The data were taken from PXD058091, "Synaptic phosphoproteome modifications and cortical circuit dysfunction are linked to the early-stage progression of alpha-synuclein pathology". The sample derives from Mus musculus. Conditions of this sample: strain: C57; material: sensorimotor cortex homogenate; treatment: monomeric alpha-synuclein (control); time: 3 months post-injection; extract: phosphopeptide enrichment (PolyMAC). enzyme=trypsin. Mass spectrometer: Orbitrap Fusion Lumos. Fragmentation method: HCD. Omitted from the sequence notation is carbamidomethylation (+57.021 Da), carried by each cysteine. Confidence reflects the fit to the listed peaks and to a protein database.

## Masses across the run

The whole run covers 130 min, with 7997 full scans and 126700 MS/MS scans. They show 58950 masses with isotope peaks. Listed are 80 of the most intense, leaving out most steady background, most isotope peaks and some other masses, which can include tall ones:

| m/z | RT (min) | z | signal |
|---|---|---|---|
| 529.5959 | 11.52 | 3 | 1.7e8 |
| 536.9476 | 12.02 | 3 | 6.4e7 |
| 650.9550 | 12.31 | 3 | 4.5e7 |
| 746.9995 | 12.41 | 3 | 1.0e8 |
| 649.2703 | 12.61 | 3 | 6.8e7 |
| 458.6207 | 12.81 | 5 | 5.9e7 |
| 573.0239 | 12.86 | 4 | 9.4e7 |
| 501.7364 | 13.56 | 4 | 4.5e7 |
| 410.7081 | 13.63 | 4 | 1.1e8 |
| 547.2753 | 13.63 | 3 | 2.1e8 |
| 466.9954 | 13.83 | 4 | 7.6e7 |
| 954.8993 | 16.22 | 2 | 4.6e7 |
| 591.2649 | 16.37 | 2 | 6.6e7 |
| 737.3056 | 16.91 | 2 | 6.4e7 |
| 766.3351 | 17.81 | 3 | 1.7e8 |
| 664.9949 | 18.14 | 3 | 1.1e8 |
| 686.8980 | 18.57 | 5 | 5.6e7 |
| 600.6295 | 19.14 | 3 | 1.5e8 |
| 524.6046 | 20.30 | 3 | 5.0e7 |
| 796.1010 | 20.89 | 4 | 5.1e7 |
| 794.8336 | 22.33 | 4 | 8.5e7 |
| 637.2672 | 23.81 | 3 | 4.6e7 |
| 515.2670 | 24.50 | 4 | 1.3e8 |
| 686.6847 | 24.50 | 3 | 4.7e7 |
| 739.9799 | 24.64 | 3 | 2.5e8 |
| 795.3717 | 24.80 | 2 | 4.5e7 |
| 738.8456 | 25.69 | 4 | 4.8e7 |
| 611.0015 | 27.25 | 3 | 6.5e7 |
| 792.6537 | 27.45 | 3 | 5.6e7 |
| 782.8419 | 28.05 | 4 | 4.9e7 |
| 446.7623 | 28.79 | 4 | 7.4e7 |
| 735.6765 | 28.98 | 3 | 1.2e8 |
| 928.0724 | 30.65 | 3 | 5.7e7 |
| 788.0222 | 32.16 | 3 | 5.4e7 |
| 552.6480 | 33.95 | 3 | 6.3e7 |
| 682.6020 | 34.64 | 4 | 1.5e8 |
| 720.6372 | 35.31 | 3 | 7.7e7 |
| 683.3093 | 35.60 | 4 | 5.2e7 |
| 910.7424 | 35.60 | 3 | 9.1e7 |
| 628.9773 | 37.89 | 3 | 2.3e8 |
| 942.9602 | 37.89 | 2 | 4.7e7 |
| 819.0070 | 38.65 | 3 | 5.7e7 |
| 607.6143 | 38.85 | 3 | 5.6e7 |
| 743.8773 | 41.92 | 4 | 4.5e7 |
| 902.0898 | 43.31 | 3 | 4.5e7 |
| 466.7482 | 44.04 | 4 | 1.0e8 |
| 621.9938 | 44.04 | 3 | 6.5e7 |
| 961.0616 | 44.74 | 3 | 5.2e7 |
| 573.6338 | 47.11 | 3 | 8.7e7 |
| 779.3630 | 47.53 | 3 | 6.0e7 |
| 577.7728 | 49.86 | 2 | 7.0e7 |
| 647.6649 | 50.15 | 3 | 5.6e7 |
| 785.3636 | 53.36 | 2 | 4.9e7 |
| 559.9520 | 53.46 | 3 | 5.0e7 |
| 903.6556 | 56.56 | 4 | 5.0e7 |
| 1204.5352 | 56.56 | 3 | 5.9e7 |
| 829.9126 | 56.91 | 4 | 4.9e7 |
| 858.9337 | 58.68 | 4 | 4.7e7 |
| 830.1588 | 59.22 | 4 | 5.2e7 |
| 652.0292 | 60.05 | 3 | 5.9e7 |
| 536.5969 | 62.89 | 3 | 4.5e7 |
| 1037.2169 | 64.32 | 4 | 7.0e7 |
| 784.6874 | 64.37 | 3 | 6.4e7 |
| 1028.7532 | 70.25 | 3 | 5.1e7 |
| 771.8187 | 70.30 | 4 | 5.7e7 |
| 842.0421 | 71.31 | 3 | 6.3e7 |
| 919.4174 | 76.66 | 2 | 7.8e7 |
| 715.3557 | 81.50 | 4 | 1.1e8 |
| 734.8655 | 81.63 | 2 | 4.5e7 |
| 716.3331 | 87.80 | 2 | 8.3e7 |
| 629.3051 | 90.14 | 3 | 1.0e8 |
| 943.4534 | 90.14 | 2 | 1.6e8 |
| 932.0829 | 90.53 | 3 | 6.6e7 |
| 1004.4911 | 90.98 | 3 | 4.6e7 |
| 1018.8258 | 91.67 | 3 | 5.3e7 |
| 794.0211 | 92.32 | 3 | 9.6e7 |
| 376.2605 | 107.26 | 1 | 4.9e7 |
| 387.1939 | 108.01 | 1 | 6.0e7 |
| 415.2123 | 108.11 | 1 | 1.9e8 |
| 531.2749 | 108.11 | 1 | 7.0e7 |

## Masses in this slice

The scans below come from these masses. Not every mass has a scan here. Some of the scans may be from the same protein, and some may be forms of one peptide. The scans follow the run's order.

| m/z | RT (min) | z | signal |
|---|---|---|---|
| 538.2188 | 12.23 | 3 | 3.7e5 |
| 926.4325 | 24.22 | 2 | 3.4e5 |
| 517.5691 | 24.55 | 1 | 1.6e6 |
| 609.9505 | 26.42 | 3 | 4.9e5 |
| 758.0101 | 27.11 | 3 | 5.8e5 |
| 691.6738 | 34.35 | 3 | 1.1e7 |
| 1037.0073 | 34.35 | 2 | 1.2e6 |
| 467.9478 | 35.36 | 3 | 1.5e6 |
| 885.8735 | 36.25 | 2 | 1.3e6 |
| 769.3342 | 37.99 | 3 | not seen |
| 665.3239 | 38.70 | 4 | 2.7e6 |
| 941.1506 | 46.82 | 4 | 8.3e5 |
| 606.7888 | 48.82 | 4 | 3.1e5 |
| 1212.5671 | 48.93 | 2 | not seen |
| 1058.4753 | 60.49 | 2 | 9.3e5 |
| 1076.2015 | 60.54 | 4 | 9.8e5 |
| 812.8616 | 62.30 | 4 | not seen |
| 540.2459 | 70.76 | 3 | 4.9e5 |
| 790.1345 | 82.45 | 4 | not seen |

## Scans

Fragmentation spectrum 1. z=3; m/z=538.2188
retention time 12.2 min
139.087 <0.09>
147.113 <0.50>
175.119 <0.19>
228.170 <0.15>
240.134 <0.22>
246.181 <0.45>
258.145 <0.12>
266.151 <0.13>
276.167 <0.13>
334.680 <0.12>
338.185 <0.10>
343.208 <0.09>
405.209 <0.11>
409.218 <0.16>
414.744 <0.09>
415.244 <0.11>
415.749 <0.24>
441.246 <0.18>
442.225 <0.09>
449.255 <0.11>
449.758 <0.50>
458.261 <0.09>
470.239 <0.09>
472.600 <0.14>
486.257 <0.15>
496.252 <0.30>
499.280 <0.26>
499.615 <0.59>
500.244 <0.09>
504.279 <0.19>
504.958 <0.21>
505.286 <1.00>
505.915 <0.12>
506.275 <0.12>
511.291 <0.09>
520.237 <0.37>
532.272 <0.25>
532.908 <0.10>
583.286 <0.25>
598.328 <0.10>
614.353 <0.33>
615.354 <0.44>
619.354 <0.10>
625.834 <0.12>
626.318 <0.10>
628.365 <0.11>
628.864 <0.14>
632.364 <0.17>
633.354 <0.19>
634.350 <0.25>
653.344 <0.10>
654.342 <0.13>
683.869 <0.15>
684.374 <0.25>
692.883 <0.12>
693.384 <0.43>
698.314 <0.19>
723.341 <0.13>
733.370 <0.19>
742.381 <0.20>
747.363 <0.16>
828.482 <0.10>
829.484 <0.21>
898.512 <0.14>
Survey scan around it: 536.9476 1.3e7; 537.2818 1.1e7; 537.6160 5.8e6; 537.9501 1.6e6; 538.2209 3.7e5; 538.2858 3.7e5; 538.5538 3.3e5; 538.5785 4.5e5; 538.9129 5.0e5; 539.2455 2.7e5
Top candidate: IGHHST[+79.9663]SDDSSAYR (35%) or IGHHSTS[+79.9663]DDSSAYR (30%) or IGHHS[+79.9663]TSDDSSAYR (25%)
The peaks do not settle the modification site.
Identified fragments under the best match:
  175.119 y1
  338.185 y2
  409.218 y3
  496.252 y4
  532.272 b5
  583.286 y5
  698.314 y6

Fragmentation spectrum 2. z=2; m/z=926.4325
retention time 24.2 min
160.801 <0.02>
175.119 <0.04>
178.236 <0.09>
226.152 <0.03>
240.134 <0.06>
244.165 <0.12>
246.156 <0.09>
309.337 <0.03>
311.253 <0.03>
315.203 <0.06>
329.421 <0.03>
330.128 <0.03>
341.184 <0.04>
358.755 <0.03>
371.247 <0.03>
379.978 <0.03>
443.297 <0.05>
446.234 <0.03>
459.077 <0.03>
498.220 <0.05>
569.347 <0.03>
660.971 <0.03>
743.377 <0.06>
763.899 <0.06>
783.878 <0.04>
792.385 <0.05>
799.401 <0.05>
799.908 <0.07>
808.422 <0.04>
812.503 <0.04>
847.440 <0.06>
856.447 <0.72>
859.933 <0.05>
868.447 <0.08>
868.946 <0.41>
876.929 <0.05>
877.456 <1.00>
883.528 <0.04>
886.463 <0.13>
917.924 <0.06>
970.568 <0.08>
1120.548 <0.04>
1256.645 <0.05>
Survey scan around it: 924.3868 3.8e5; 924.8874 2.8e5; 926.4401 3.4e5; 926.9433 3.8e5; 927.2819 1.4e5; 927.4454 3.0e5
Top candidate: AVS[+79.9663]EEGNDSAGGAALKAPK (99%)
Identified fragments:
  226.152 y2-H2O
  240.134 b3-H3PO4
  244.165 y2
  315.203 y3
  443.297 y4
  498.220 b5-H3PO4
  792.385 y17-H3PO4^2+
  812.503 y9
  883.528 y10
  970.568 y11

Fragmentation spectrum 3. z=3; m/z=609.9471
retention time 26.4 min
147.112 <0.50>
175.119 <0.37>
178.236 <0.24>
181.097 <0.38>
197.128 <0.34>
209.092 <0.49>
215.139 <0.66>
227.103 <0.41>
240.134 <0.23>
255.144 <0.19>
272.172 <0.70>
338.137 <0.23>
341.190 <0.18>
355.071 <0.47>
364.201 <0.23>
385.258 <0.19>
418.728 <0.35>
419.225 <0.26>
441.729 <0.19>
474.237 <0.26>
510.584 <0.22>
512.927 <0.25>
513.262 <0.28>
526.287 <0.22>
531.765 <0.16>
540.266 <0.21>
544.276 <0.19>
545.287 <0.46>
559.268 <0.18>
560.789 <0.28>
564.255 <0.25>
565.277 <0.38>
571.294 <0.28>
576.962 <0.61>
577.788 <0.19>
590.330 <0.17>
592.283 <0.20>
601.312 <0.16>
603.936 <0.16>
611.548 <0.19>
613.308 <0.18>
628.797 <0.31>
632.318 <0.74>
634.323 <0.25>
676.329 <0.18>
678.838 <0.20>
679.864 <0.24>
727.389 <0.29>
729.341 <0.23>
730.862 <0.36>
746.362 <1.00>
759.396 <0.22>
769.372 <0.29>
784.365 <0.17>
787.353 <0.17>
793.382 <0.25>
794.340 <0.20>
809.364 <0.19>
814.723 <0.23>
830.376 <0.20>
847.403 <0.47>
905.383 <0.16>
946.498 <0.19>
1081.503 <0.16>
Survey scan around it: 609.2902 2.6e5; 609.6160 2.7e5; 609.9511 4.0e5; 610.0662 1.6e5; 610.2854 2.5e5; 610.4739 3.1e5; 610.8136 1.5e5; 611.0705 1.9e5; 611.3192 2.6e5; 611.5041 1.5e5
Top candidate: KLM[+15.9949]HSS[+79.9663]SLTNSCIPR with an M+1 precursor (50%) or KLM[+15.9949]HSSS[+79.9663]LTNSCIPR with an M+1 precursor (30%) or KLM[+15.9949]HS[+79.9663]SSLTNSCIPR with an M+1 precursor (15%)
The peaks do not settle the modification site.
Identified fragments under the best match:
  175.119 y1
  255.144 y2-NH3
  272.172 y2
  385.258 y3
  441.729 b8-H3PO4^2+
  545.287 y4
  603.936 parent-NH3^3+
  613.308 b5
  632.318 y5
  729.341 y6-NH3
  746.362 y6
  769.372 b7-H3PO4
  830.376 y7-NH3
  847.403 y7

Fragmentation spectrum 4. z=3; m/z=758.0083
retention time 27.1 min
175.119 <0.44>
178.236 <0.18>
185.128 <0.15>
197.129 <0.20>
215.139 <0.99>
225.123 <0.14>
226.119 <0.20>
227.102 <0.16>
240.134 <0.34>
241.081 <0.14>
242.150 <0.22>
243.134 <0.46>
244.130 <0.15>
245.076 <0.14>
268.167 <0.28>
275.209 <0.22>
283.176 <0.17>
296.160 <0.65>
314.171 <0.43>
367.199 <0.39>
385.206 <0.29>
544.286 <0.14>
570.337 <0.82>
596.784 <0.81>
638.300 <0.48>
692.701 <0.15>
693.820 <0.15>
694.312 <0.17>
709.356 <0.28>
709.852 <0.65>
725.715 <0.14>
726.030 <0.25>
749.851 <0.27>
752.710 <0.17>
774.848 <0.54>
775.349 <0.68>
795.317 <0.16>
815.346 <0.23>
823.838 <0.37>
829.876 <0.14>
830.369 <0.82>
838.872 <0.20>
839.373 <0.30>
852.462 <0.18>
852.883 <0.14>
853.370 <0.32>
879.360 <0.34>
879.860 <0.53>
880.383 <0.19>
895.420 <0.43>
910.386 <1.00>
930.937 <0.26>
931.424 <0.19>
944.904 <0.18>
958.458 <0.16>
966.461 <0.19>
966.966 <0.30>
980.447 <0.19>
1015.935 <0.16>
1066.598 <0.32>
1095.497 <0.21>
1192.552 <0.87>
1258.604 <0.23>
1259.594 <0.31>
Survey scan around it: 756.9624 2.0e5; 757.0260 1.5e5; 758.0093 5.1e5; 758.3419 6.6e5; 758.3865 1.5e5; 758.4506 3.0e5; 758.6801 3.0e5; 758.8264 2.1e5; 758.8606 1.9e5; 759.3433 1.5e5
Top candidate: ELAALQGSET[+79.9663]PGKGGGSSSSSER (95%) or ELAALQGS[+79.9663]ETPGKGGGSSSSSER (5%)
The peaks do not settle the modification site.
Identified fragments under the best match:
  175.119 y1
  185.128 internal LA
  215.139 a2
  225.123 b2-H2O
  242.150 internal LQ
  243.134 b2
  283.176 internal PGK
  296.160 b3-H2O
  314.171 b3
  367.199 b4-H2O
  385.206 b4
  596.784 y13^2+
  638.300 y14-H3PO4^2+
  774.848 y17-H3PO4^2+
  775.349 y17-H3PO4^2+ isotope
  795.317 y16^2+
  823.838 y17^2+
  838.872 y18-H3PO4^2+
  839.373 y18-H3PO4^2+ isotope
  853.370 y9
  879.360 y18-NH3^2+
  879.860 y18-NH3^2+ isotope
  895.420 y19-H3PO4^2+
  910.386 y10
  930.937 y20-H3PO4^2+
  966.461 y21-H3PO4^2+
  966.966 y21-H3PO4^2+ isotope
  1095.497 y12
  1192.552 y13

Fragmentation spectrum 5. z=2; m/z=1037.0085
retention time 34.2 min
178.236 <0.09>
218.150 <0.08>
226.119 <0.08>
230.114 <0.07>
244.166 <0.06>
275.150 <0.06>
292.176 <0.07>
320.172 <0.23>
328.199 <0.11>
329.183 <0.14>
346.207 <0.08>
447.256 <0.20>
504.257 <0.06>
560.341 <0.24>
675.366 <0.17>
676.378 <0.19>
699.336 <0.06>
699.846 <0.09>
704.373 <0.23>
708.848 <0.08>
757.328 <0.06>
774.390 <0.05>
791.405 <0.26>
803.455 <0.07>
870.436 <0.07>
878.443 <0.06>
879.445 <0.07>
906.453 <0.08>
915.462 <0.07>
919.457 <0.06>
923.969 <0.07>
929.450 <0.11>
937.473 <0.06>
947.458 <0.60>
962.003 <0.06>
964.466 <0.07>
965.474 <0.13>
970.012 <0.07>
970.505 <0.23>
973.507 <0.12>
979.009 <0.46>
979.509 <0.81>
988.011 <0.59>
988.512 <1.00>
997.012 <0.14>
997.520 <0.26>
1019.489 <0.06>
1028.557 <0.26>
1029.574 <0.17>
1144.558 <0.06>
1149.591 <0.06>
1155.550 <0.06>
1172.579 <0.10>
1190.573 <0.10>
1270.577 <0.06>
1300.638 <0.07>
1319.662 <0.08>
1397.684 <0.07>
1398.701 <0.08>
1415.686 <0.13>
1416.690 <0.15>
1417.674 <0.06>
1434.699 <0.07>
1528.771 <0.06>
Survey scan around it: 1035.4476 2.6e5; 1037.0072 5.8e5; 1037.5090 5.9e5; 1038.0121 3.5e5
Top candidate: RYPSSISSS[+79.9663]PQKDLTQAK (95%)
Identified fragments:
  218.150 y2
  292.176 a2
  320.172 b2
  328.199 y3-H2O
  329.183 y3-NH3
  346.207 y3
  447.256 y4
  504.257 b4
  560.341 y5
  675.366 y6
  676.378 a6
  704.373 b6
  791.405 b7
  803.455 y7
  878.443 b8
  879.445 b16-H3PO4^2+
  947.458 b9-H3PO4
  988.011 parent-H3PO4^2+
  988.512 parent-H3PO4^2+ isotope
  1172.579 b11-H3PO4
  1415.686 b13-H3PO4
  1416.690 b13-H3PO4 isotope
  1528.771 b14-H3PO4

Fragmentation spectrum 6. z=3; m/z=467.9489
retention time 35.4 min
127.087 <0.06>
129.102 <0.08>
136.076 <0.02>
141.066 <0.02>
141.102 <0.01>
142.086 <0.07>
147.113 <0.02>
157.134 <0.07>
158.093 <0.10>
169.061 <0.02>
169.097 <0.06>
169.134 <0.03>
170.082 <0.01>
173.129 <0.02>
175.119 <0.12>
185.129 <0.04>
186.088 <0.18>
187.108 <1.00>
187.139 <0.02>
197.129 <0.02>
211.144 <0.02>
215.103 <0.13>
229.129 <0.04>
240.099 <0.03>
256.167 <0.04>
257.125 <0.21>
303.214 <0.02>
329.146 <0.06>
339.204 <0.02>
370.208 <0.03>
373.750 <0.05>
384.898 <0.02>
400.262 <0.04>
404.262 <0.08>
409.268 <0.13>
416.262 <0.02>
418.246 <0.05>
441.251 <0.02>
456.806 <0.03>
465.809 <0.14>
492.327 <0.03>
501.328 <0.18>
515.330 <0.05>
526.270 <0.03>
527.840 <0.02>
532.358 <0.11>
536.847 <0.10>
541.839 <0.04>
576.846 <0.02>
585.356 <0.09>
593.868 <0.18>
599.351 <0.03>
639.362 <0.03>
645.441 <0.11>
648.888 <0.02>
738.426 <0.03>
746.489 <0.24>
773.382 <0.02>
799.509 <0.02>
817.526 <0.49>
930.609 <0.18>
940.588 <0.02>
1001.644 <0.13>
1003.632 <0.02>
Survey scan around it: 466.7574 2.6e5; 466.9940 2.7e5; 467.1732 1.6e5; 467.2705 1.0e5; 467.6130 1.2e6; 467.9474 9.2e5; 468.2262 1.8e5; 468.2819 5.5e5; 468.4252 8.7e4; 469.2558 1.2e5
Top candidate: AATEVLAALLKSSK (75%)
Identified fragments:
  129.102 y1-H2O
  147.113 y1
  373.750 y7^2+
  400.262 y8-H2O^2+
  409.268 y8^2+
  456.806 y9-H2O^2+
  465.809 y9^2+
  746.489 y7
  799.509 y8-H2O
  817.526 y8
  930.609 y9

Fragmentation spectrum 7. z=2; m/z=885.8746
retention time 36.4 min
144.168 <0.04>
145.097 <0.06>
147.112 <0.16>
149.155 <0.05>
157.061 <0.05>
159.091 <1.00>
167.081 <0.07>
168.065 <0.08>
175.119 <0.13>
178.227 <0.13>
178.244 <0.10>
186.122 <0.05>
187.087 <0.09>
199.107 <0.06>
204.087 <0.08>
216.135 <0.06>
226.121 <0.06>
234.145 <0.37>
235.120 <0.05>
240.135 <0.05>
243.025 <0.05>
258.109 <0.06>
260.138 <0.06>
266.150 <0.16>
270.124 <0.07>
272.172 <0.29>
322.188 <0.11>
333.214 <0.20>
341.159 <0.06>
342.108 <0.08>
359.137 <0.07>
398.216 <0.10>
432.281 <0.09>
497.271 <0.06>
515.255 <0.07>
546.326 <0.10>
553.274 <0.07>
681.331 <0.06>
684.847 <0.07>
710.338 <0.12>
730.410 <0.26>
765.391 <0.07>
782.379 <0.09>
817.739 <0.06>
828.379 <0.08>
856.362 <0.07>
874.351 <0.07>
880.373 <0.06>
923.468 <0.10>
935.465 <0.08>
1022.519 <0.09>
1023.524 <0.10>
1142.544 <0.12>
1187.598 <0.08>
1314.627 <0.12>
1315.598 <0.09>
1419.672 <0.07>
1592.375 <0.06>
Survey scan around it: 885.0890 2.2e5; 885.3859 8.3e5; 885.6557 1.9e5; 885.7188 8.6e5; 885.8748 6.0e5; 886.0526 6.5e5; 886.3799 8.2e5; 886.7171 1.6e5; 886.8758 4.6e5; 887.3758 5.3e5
Top candidate: ATWGDGGDNS[+79.9663]PSNVVSK (90%)
Identified fragments:
  145.097 a2
  147.112 y1
  159.091 Imm-W
  216.135 y2-H2O
  234.145 y2
  333.214 y3
  341.159 b3-H2O
  359.137 internal WGD
  432.281 y4
  497.271 internal PSNVV
  546.326 y5
  730.410 y7
  880.373 y8-NH3
  1142.544 y12-H3PO4

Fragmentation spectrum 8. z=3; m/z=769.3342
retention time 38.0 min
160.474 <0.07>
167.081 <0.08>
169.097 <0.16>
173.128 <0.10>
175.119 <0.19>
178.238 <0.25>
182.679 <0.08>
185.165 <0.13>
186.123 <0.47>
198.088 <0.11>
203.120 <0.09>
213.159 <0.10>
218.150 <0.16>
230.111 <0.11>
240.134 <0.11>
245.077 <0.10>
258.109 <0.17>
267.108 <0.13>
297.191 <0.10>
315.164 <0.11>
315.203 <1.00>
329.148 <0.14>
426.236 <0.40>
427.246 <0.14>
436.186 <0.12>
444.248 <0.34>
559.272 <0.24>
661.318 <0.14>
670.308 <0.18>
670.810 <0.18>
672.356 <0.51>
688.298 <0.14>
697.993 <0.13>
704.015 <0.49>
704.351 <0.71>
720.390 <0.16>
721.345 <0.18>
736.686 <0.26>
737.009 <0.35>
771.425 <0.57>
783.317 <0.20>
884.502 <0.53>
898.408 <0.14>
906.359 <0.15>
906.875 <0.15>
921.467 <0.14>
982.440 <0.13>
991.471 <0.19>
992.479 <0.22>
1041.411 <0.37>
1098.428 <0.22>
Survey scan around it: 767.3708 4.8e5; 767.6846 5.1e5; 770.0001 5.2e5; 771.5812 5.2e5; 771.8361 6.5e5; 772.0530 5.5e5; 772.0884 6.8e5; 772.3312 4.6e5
Top candidate: KGS[+79.9663]AEGS[+79.9663]SDEEGKLVIDEPAK (30%) or KGS[+79.9663]AEGSS[+79.9663]DEEGKLVIDEPAK (30%) or KGSAEGS[+79.9663]S[+79.9663]DEEGKLVIDEPAK (30%)
The peaks do not settle the modification site.
Identified fragments under the best match:
  169.097 b2-NH3
  186.123 b2
  218.150 y2
  258.109 internal AEG
  297.191 y3-H2O
  315.164 internal EGK
  315.203 y3
  426.236 y4-H2O
  444.248 y4
  559.272 y5
  672.356 y6
  771.425 y7
  884.502 y8

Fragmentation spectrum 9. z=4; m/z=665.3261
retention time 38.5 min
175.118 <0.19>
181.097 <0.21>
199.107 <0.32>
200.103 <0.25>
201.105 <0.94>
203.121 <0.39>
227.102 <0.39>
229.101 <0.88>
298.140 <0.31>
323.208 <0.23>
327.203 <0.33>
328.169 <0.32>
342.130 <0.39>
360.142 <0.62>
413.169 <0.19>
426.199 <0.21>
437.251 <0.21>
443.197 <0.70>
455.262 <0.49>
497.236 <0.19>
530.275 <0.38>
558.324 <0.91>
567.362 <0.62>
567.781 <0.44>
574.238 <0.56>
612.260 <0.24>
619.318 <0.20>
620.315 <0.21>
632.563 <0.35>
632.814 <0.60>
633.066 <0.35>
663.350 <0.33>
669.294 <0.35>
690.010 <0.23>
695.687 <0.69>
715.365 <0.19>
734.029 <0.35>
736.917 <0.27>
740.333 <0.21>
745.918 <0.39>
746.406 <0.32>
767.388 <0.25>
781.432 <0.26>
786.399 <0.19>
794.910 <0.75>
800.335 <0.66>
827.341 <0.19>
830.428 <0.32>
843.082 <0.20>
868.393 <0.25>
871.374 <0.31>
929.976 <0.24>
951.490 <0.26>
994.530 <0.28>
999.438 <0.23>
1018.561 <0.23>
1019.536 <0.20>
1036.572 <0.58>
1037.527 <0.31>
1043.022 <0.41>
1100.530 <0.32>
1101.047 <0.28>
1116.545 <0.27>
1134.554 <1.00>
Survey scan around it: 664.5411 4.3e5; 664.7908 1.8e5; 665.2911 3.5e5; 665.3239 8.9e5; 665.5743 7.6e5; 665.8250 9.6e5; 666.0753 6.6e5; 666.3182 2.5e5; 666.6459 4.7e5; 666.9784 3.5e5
Top candidate: MPMVDPEAQAPTKQPPKSS[+79.9663]PNTVK (70%) or MPMVDPEAQAPTKQPPKS[+79.9663]SPNTVK (15%)
The peaks do not settle the modification site.
Identified fragments under the best match:
  181.097 internal PT-H2O
  199.107 internal PT
  200.103 internal AQ
  201.105 a2
  227.102 internal PE
  229.101 b2
  298.140 internal PEA
  323.208 internal PPK
  327.203 internal PTK
  328.169 internal PMV
  342.130 b3-H2O
  360.142 b3
  413.169 internal DPEA
  426.199 internal PEAQ
  443.197 internal PMVD
  455.262 internal PTKQ
  497.236 internal PEAQA
  530.275 y14^3+
  558.324 y5
  567.781 y10^2+
  574.238 b5
  620.315 y17^3+
  632.563 y23^4+
  632.814 y23^4+ isotope
  633.066 y23^4+ 2nd isotope
  669.294 internal PMVDPE
  695.687 y19^3+
  734.029 y20^3+
  745.918 y14-H3PO4^2+
  781.432 y15-H3PO4^2+
  786.399 y14-NH3^2+
  794.910 y14^2+
  800.335 b7
  830.428 y15^2+
  843.082 y23^3+
  871.374 b8
  929.976 y17^2+
  999.438 b9
  1036.572 y10-H3PO4
  1043.022 y19^2+
  1100.530 y20^2+
  1116.545 y10-H2O
  1134.554 y10

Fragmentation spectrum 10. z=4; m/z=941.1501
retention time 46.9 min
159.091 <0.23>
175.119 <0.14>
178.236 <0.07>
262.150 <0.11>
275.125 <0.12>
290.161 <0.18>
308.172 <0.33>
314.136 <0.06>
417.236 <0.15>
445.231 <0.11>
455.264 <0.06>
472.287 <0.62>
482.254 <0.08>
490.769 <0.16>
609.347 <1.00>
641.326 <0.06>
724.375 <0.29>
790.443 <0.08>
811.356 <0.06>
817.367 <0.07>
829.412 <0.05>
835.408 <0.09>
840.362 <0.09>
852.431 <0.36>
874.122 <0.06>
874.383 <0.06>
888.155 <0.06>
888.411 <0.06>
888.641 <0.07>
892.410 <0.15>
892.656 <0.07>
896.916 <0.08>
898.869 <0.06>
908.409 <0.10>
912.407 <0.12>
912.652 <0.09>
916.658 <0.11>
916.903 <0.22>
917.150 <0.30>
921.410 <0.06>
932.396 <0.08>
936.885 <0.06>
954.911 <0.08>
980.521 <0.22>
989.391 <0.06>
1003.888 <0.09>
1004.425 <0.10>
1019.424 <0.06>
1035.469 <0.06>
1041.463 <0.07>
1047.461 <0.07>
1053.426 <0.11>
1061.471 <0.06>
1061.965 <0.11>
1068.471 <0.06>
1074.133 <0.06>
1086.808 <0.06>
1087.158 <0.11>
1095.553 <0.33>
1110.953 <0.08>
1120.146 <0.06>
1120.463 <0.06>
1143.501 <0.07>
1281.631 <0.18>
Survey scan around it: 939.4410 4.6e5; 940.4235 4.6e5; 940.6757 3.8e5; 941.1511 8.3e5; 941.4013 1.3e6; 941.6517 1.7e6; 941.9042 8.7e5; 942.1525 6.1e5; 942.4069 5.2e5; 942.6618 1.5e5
Top candidate: IGHHSTS[+79.9663]DDSSAYRS[+79.9663]VDEVNYWDKQDHPISR (15%) or IGHHSTS[+79.9663]DDSS[+79.9663]AYRSVDEVNYWDKQDHPISR (15%) or IGHHS[+79.9663]TSDDSSAYRS[+79.9663]VDEVNYWDKQDHPISR (5%) or IGHHS[+79.9663]TSDDSS[+79.9663]AYRSVDEVNYWDKQDHPISR (5%)
The peaks do not settle the modification site.
Identified fragments under the best match:
  159.091 Imm-W
  175.119 y1
  262.150 y2
  275.125 internal HH
  290.161 b3-H2O
  308.172 b3
  417.236 a4
  445.231 b4
  455.264 y4-NH3
  472.287 y4
  482.254 y8-NH3^2+
  490.769 y8^2+
  609.347 y5
  641.326 y10^2+
  724.375 y6
  817.367 b8-H3PO4
  829.412 y13^2+
  835.408 y7-NH3
  852.431 y7
  916.658 parent-H3PO4^4+
  916.903 parent-H3PO4^4+ isotope
  917.150 parent-H3PO4^4+ 2nd isotope
  932.396 b9-H3PO4
  936.885 parent-NH3^4+
  980.521 y8
  1003.888 b18-H3PO4^2+
  1019.424 b10-H3PO4
  1053.426 b19-H3PO4^2+
  1095.553 y9
  1281.631 y10

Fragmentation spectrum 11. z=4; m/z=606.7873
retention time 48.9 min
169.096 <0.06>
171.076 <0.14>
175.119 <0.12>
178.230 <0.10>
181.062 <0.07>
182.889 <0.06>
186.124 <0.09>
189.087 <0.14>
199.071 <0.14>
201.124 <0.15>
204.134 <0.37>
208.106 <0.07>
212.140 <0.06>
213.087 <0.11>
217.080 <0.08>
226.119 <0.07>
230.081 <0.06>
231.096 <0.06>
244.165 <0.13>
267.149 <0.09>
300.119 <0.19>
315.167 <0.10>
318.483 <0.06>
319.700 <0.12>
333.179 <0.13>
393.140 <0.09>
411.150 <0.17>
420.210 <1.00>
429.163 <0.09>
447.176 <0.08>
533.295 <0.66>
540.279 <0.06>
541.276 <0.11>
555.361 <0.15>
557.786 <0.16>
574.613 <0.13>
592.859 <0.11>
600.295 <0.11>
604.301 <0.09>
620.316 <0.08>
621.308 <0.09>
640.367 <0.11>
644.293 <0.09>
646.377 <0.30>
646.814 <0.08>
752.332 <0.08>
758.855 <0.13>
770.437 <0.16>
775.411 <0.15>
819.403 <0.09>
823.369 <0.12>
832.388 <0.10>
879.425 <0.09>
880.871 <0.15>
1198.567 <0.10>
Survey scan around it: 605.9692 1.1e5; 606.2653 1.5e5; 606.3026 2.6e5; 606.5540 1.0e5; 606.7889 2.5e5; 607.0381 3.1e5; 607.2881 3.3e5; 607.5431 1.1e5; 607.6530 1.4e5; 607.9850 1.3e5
Top candidate: ESTESS[+79.9663]PGKHLVTSEELISEGK (45%) or ESTESSPGKHLVTS[+79.9663]EELISEGK (15%) or ESTESSPGKHLVT[+79.9663]SEELISEGK (15%) or ESTES[+79.9663]SPGKHLVTSEELISEGK (5%)
The peaks do not settle the modification site.
Identified fragments under the best match:
  186.124 y2-H2O
  189.087 a2
  199.071 b2-H2O
  201.124 internal VT
  204.134 y2
  213.087 internal TE-H2O
  217.080 b2
  231.096 internal TE
  267.149 y5^2+
  300.119 b3-H2O
  315.167 y3-H2O
  333.179 y3
  420.210 y4
  429.163 b4-H2O
  447.176 b4
  533.295 y5
  646.377 y6
  752.332 b14-NH3^2+
  775.411 y7
  880.871 b16-H2O^2+

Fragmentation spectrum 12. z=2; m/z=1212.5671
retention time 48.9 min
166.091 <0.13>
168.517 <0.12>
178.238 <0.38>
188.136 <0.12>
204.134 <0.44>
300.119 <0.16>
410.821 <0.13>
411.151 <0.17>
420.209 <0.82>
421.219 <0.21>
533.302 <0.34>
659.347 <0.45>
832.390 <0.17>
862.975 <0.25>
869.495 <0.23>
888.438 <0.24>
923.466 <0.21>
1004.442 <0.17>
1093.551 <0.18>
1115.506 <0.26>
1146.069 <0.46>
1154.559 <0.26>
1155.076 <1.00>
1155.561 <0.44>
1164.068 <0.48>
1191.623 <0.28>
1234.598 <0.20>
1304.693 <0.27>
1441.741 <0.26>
Top candidate: ESTES[+79.9663]SPGKHLVTSEELISEGK (35%) or ESTESS[+79.9663]PGKHLVTSEELISEGK (30%) or ES[+79.9663]TESSPGKHLVTSEELISEGK (15%) or EST[+79.9663]ESSPGKHLVTSEELISEGK (15%)
The peaks do not settle the modification site.
Identified fragments under the best match:
  204.134 y2
  300.119 b3-H2O
  420.209 y4
  533.302 y5
  1191.623 y11
  1234.598 b12-H3PO4
  1304.693 y12
  1441.741 y13

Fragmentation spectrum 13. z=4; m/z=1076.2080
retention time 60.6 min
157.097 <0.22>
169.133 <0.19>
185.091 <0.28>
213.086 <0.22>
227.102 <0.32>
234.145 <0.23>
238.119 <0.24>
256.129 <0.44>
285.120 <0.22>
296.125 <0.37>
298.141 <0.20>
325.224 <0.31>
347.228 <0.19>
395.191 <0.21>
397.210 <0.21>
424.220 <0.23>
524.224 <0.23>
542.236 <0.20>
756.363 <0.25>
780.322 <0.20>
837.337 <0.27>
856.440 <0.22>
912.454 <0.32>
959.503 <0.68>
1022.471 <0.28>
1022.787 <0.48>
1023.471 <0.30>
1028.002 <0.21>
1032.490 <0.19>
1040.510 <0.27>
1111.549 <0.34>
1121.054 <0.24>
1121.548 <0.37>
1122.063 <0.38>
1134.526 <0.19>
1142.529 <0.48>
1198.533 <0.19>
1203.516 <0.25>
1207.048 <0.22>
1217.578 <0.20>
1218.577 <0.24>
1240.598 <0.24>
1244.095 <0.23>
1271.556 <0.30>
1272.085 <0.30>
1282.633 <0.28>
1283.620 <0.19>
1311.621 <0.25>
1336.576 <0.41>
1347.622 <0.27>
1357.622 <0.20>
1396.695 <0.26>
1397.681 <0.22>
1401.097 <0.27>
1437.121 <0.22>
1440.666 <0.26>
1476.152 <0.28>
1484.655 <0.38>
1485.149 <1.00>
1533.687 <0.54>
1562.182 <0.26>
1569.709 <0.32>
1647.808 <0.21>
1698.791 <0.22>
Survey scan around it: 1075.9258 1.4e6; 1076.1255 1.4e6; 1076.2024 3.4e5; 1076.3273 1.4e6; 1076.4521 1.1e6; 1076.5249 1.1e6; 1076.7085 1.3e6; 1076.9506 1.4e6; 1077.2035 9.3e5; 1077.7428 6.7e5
Top candidate: NST[+79.9663]PSEPDSGQGPPAEEEEGEEEAAKEEAEAQGVRDHESL (45%) or NS[+79.9663]TPSEPDSGQGPPAEEEEGEEEAAKEEAEAQGVRDHESL (30%) or NSTPS[+79.9663]EPDSGQGPPAEEEEGEEEAAKEEAEAQGVRDHESL (5%) or NSTPSEPDS[+79.9663]GQGPPAEEEEGEEEAAKEEAEAQGVRDHESL (5%)
The peaks do not settle the modification site.
Identified fragments under the best match:
  285.120 b3-H3PO4
  298.141 internal PAE
  395.191 internal PPAE
  756.363 y6
  912.454 y8
  1022.471 y28^3+
  1023.471 y9-NH3
  1040.510 y9
  1111.549 y10
  1142.529 y21^2+
  1198.533 y22-NH3^2+
  1207.048 y22^2+
  1240.598 y11
  1271.556 y23^2+
  1311.621 y12
  1440.666 y13
  1476.152 y27-NH3^2+
  1484.655 y27^2+
  1485.149 y27^2+ isotope
  1569.709 y14

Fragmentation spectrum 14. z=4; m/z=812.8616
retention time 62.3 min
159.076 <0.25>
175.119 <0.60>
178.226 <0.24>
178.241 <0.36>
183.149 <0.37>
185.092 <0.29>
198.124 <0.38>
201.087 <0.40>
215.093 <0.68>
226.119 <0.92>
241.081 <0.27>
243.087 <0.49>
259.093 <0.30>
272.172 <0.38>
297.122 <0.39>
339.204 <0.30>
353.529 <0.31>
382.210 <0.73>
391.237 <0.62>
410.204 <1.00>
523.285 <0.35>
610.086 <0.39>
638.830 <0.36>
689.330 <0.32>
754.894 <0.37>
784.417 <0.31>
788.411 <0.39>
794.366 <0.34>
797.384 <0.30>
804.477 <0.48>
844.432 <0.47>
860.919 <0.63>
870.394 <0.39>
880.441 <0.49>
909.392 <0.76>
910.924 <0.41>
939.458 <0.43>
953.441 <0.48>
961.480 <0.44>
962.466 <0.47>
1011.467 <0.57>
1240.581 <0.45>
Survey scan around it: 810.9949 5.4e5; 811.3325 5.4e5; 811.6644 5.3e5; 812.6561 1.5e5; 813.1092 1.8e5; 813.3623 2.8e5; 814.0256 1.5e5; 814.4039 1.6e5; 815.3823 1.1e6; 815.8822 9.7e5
Top candidate: unassigned

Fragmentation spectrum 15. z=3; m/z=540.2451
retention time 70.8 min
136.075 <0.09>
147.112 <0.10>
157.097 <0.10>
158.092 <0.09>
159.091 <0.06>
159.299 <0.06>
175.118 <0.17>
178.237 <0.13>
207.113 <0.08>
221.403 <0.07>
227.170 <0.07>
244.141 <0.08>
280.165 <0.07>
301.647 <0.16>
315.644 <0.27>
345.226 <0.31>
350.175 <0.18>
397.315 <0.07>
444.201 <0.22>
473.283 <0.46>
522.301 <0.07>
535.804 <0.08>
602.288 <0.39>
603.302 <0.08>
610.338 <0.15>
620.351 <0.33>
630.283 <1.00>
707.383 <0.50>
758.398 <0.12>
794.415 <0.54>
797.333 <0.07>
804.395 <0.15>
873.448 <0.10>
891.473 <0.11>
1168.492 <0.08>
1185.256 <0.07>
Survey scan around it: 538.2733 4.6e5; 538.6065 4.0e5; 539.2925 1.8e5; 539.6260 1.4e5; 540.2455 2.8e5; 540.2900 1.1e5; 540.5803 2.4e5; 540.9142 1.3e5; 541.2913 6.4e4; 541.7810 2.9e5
Top candidate: SRMS[+79.9663]WPSSFQGLR (85%) or S[+79.9663]RMSWPSSFQGLR (10%)
The peaks do not settle the modification site.
Identified fragments under the best match:
  158.092 y1-NH3
  159.091 Imm-W
  175.118 y1
  244.141 b2
  315.644 b5-H3PO4^2+
  345.226 y3
  444.201 b4-H3PO4
  473.283 y4
  620.351 y5
  630.283 b5-H3PO4
  707.383 y6
  794.415 y7
  873.448 y8-H2O
  891.473 y8

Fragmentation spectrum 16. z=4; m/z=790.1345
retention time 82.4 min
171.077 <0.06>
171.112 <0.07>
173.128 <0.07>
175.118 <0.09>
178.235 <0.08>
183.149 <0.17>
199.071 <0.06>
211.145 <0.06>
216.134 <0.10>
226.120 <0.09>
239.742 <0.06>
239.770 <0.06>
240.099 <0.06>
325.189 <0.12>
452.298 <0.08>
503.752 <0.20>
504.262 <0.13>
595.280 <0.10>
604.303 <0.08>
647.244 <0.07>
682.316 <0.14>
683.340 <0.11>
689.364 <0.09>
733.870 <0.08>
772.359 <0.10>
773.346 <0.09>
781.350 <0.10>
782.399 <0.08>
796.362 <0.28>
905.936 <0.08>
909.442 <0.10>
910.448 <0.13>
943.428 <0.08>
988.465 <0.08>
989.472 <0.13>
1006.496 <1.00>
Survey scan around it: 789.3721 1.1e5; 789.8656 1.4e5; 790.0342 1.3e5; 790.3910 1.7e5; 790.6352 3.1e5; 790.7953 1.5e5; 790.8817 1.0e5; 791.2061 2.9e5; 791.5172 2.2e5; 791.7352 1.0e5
Top candidate: SKAPGS[+79.9663]PVSSLSADQASSSTLLPLNSGEFSR (30%) or SKAPGSPVSS[+79.9663]LSADQASSSTLLPLNSGEFSR (5%)
The peaks do not settle the modification site.
Identified fragments under the best match:
  175.118 y1
  183.149 internal LP-CO
  211.145 internal LP
  216.134 b2
  226.120 internal APG
  325.189 internal PLN
  503.752 y9^2+
  595.280 y5
  682.316 y6
  773.346 b16-H2O^2+
  796.362 y7
  909.442 y8
  989.472 y9-NH3
  1006.496 y9

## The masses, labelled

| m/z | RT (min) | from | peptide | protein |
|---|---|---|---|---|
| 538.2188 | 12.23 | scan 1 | IGHHST[+79.9663]SDDSSAYR (site uncertain) | Bckdha |
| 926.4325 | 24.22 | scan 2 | AVS[+79.9663]EEGNDSAGGAALKAPK | Pde4d |
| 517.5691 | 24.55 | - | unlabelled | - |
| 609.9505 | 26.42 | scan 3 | KLM[+15.9949]HSS[+79.9663]SLTNSCIPR with an M+1 precursor (site uncertain) | Pde4d |
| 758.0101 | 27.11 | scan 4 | ELAALQGSET[+79.9663]PGKGGGSSSSSER (site uncertain) | Chrm1 |
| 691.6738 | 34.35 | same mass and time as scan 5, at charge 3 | RYPSSISSS[+79.9663]PQKDLTQAK | Ubap2l |
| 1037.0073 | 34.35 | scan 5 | RYPSSISSS[+79.9663]PQKDLTQAK | Ubap2l |
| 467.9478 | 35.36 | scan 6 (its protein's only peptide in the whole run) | AATEVLAALLKSSK (uncertain) | Agbl1, if the peptide is right (rests on one peptide) |
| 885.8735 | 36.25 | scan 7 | ATWGDGGDNS[+79.9663]PSNVVSK | Snap23 |
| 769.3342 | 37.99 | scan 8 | KGS[+79.9663]AEGS[+79.9663]SDEEGKLVIDEPAK (site uncertain) | Hdgf |
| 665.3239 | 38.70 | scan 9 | MPMVDPEAQAPTKQPPKSS[+79.9663]PNTVK (site uncertain) | Chrm1 |
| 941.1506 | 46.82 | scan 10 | IGHHSTS[+79.9663]DDSSAYRS[+79.9663]VDEVNYWDKQDHPISR (only a guess) | Bckdha, if the peptide is right |
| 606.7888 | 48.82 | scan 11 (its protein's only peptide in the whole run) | ESTESS[+79.9663]PGKHLVTSEELISEGK (site uncertain) | Nudt5 (rests on one peptide) |
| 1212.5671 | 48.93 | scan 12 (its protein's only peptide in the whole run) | ESTES[+79.9663]SPGKHLVTSEELISEGK (site uncertain) | Nudt5 (rests on one peptide) |
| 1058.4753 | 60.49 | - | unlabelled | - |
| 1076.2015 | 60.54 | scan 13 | NST[+79.9663]PSEPDSGQGPPAEEEEGEEEAAKEEAEAQGVRDHESL (site uncertain) | Hdgf |
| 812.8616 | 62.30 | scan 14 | unlabelled | - |
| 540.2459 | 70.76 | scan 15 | SRMS[+79.9663]WPSSFQGLR (site uncertain) | Pde4d |
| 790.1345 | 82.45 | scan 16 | SKAPGS[+79.9663]PVSSLSADQASSSTLLPLNSGEFSR (only a guess) | Aspscr1, if the peptide is right |

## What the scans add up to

- Scans 2, 3 and 15: 3 peptides of Phosphodiesterase (Pde4d, E9PVU7). These scans cover residues 12-30, 134-146 and 364-378 of its 803 residues.
- Scans 4 and 9: 2 peptides of Muscarinic acetylcholine receptor M1 (Chrm1, P12657). These scans cover residues 221-243 and 304-327 of its 460 residues.
- Scans 8 and 13: 2 peptides of Hepatoma-derived growth factor (Hdgf, P51859). These scans cover residues 126-146 and 198-237 of its 237 residues.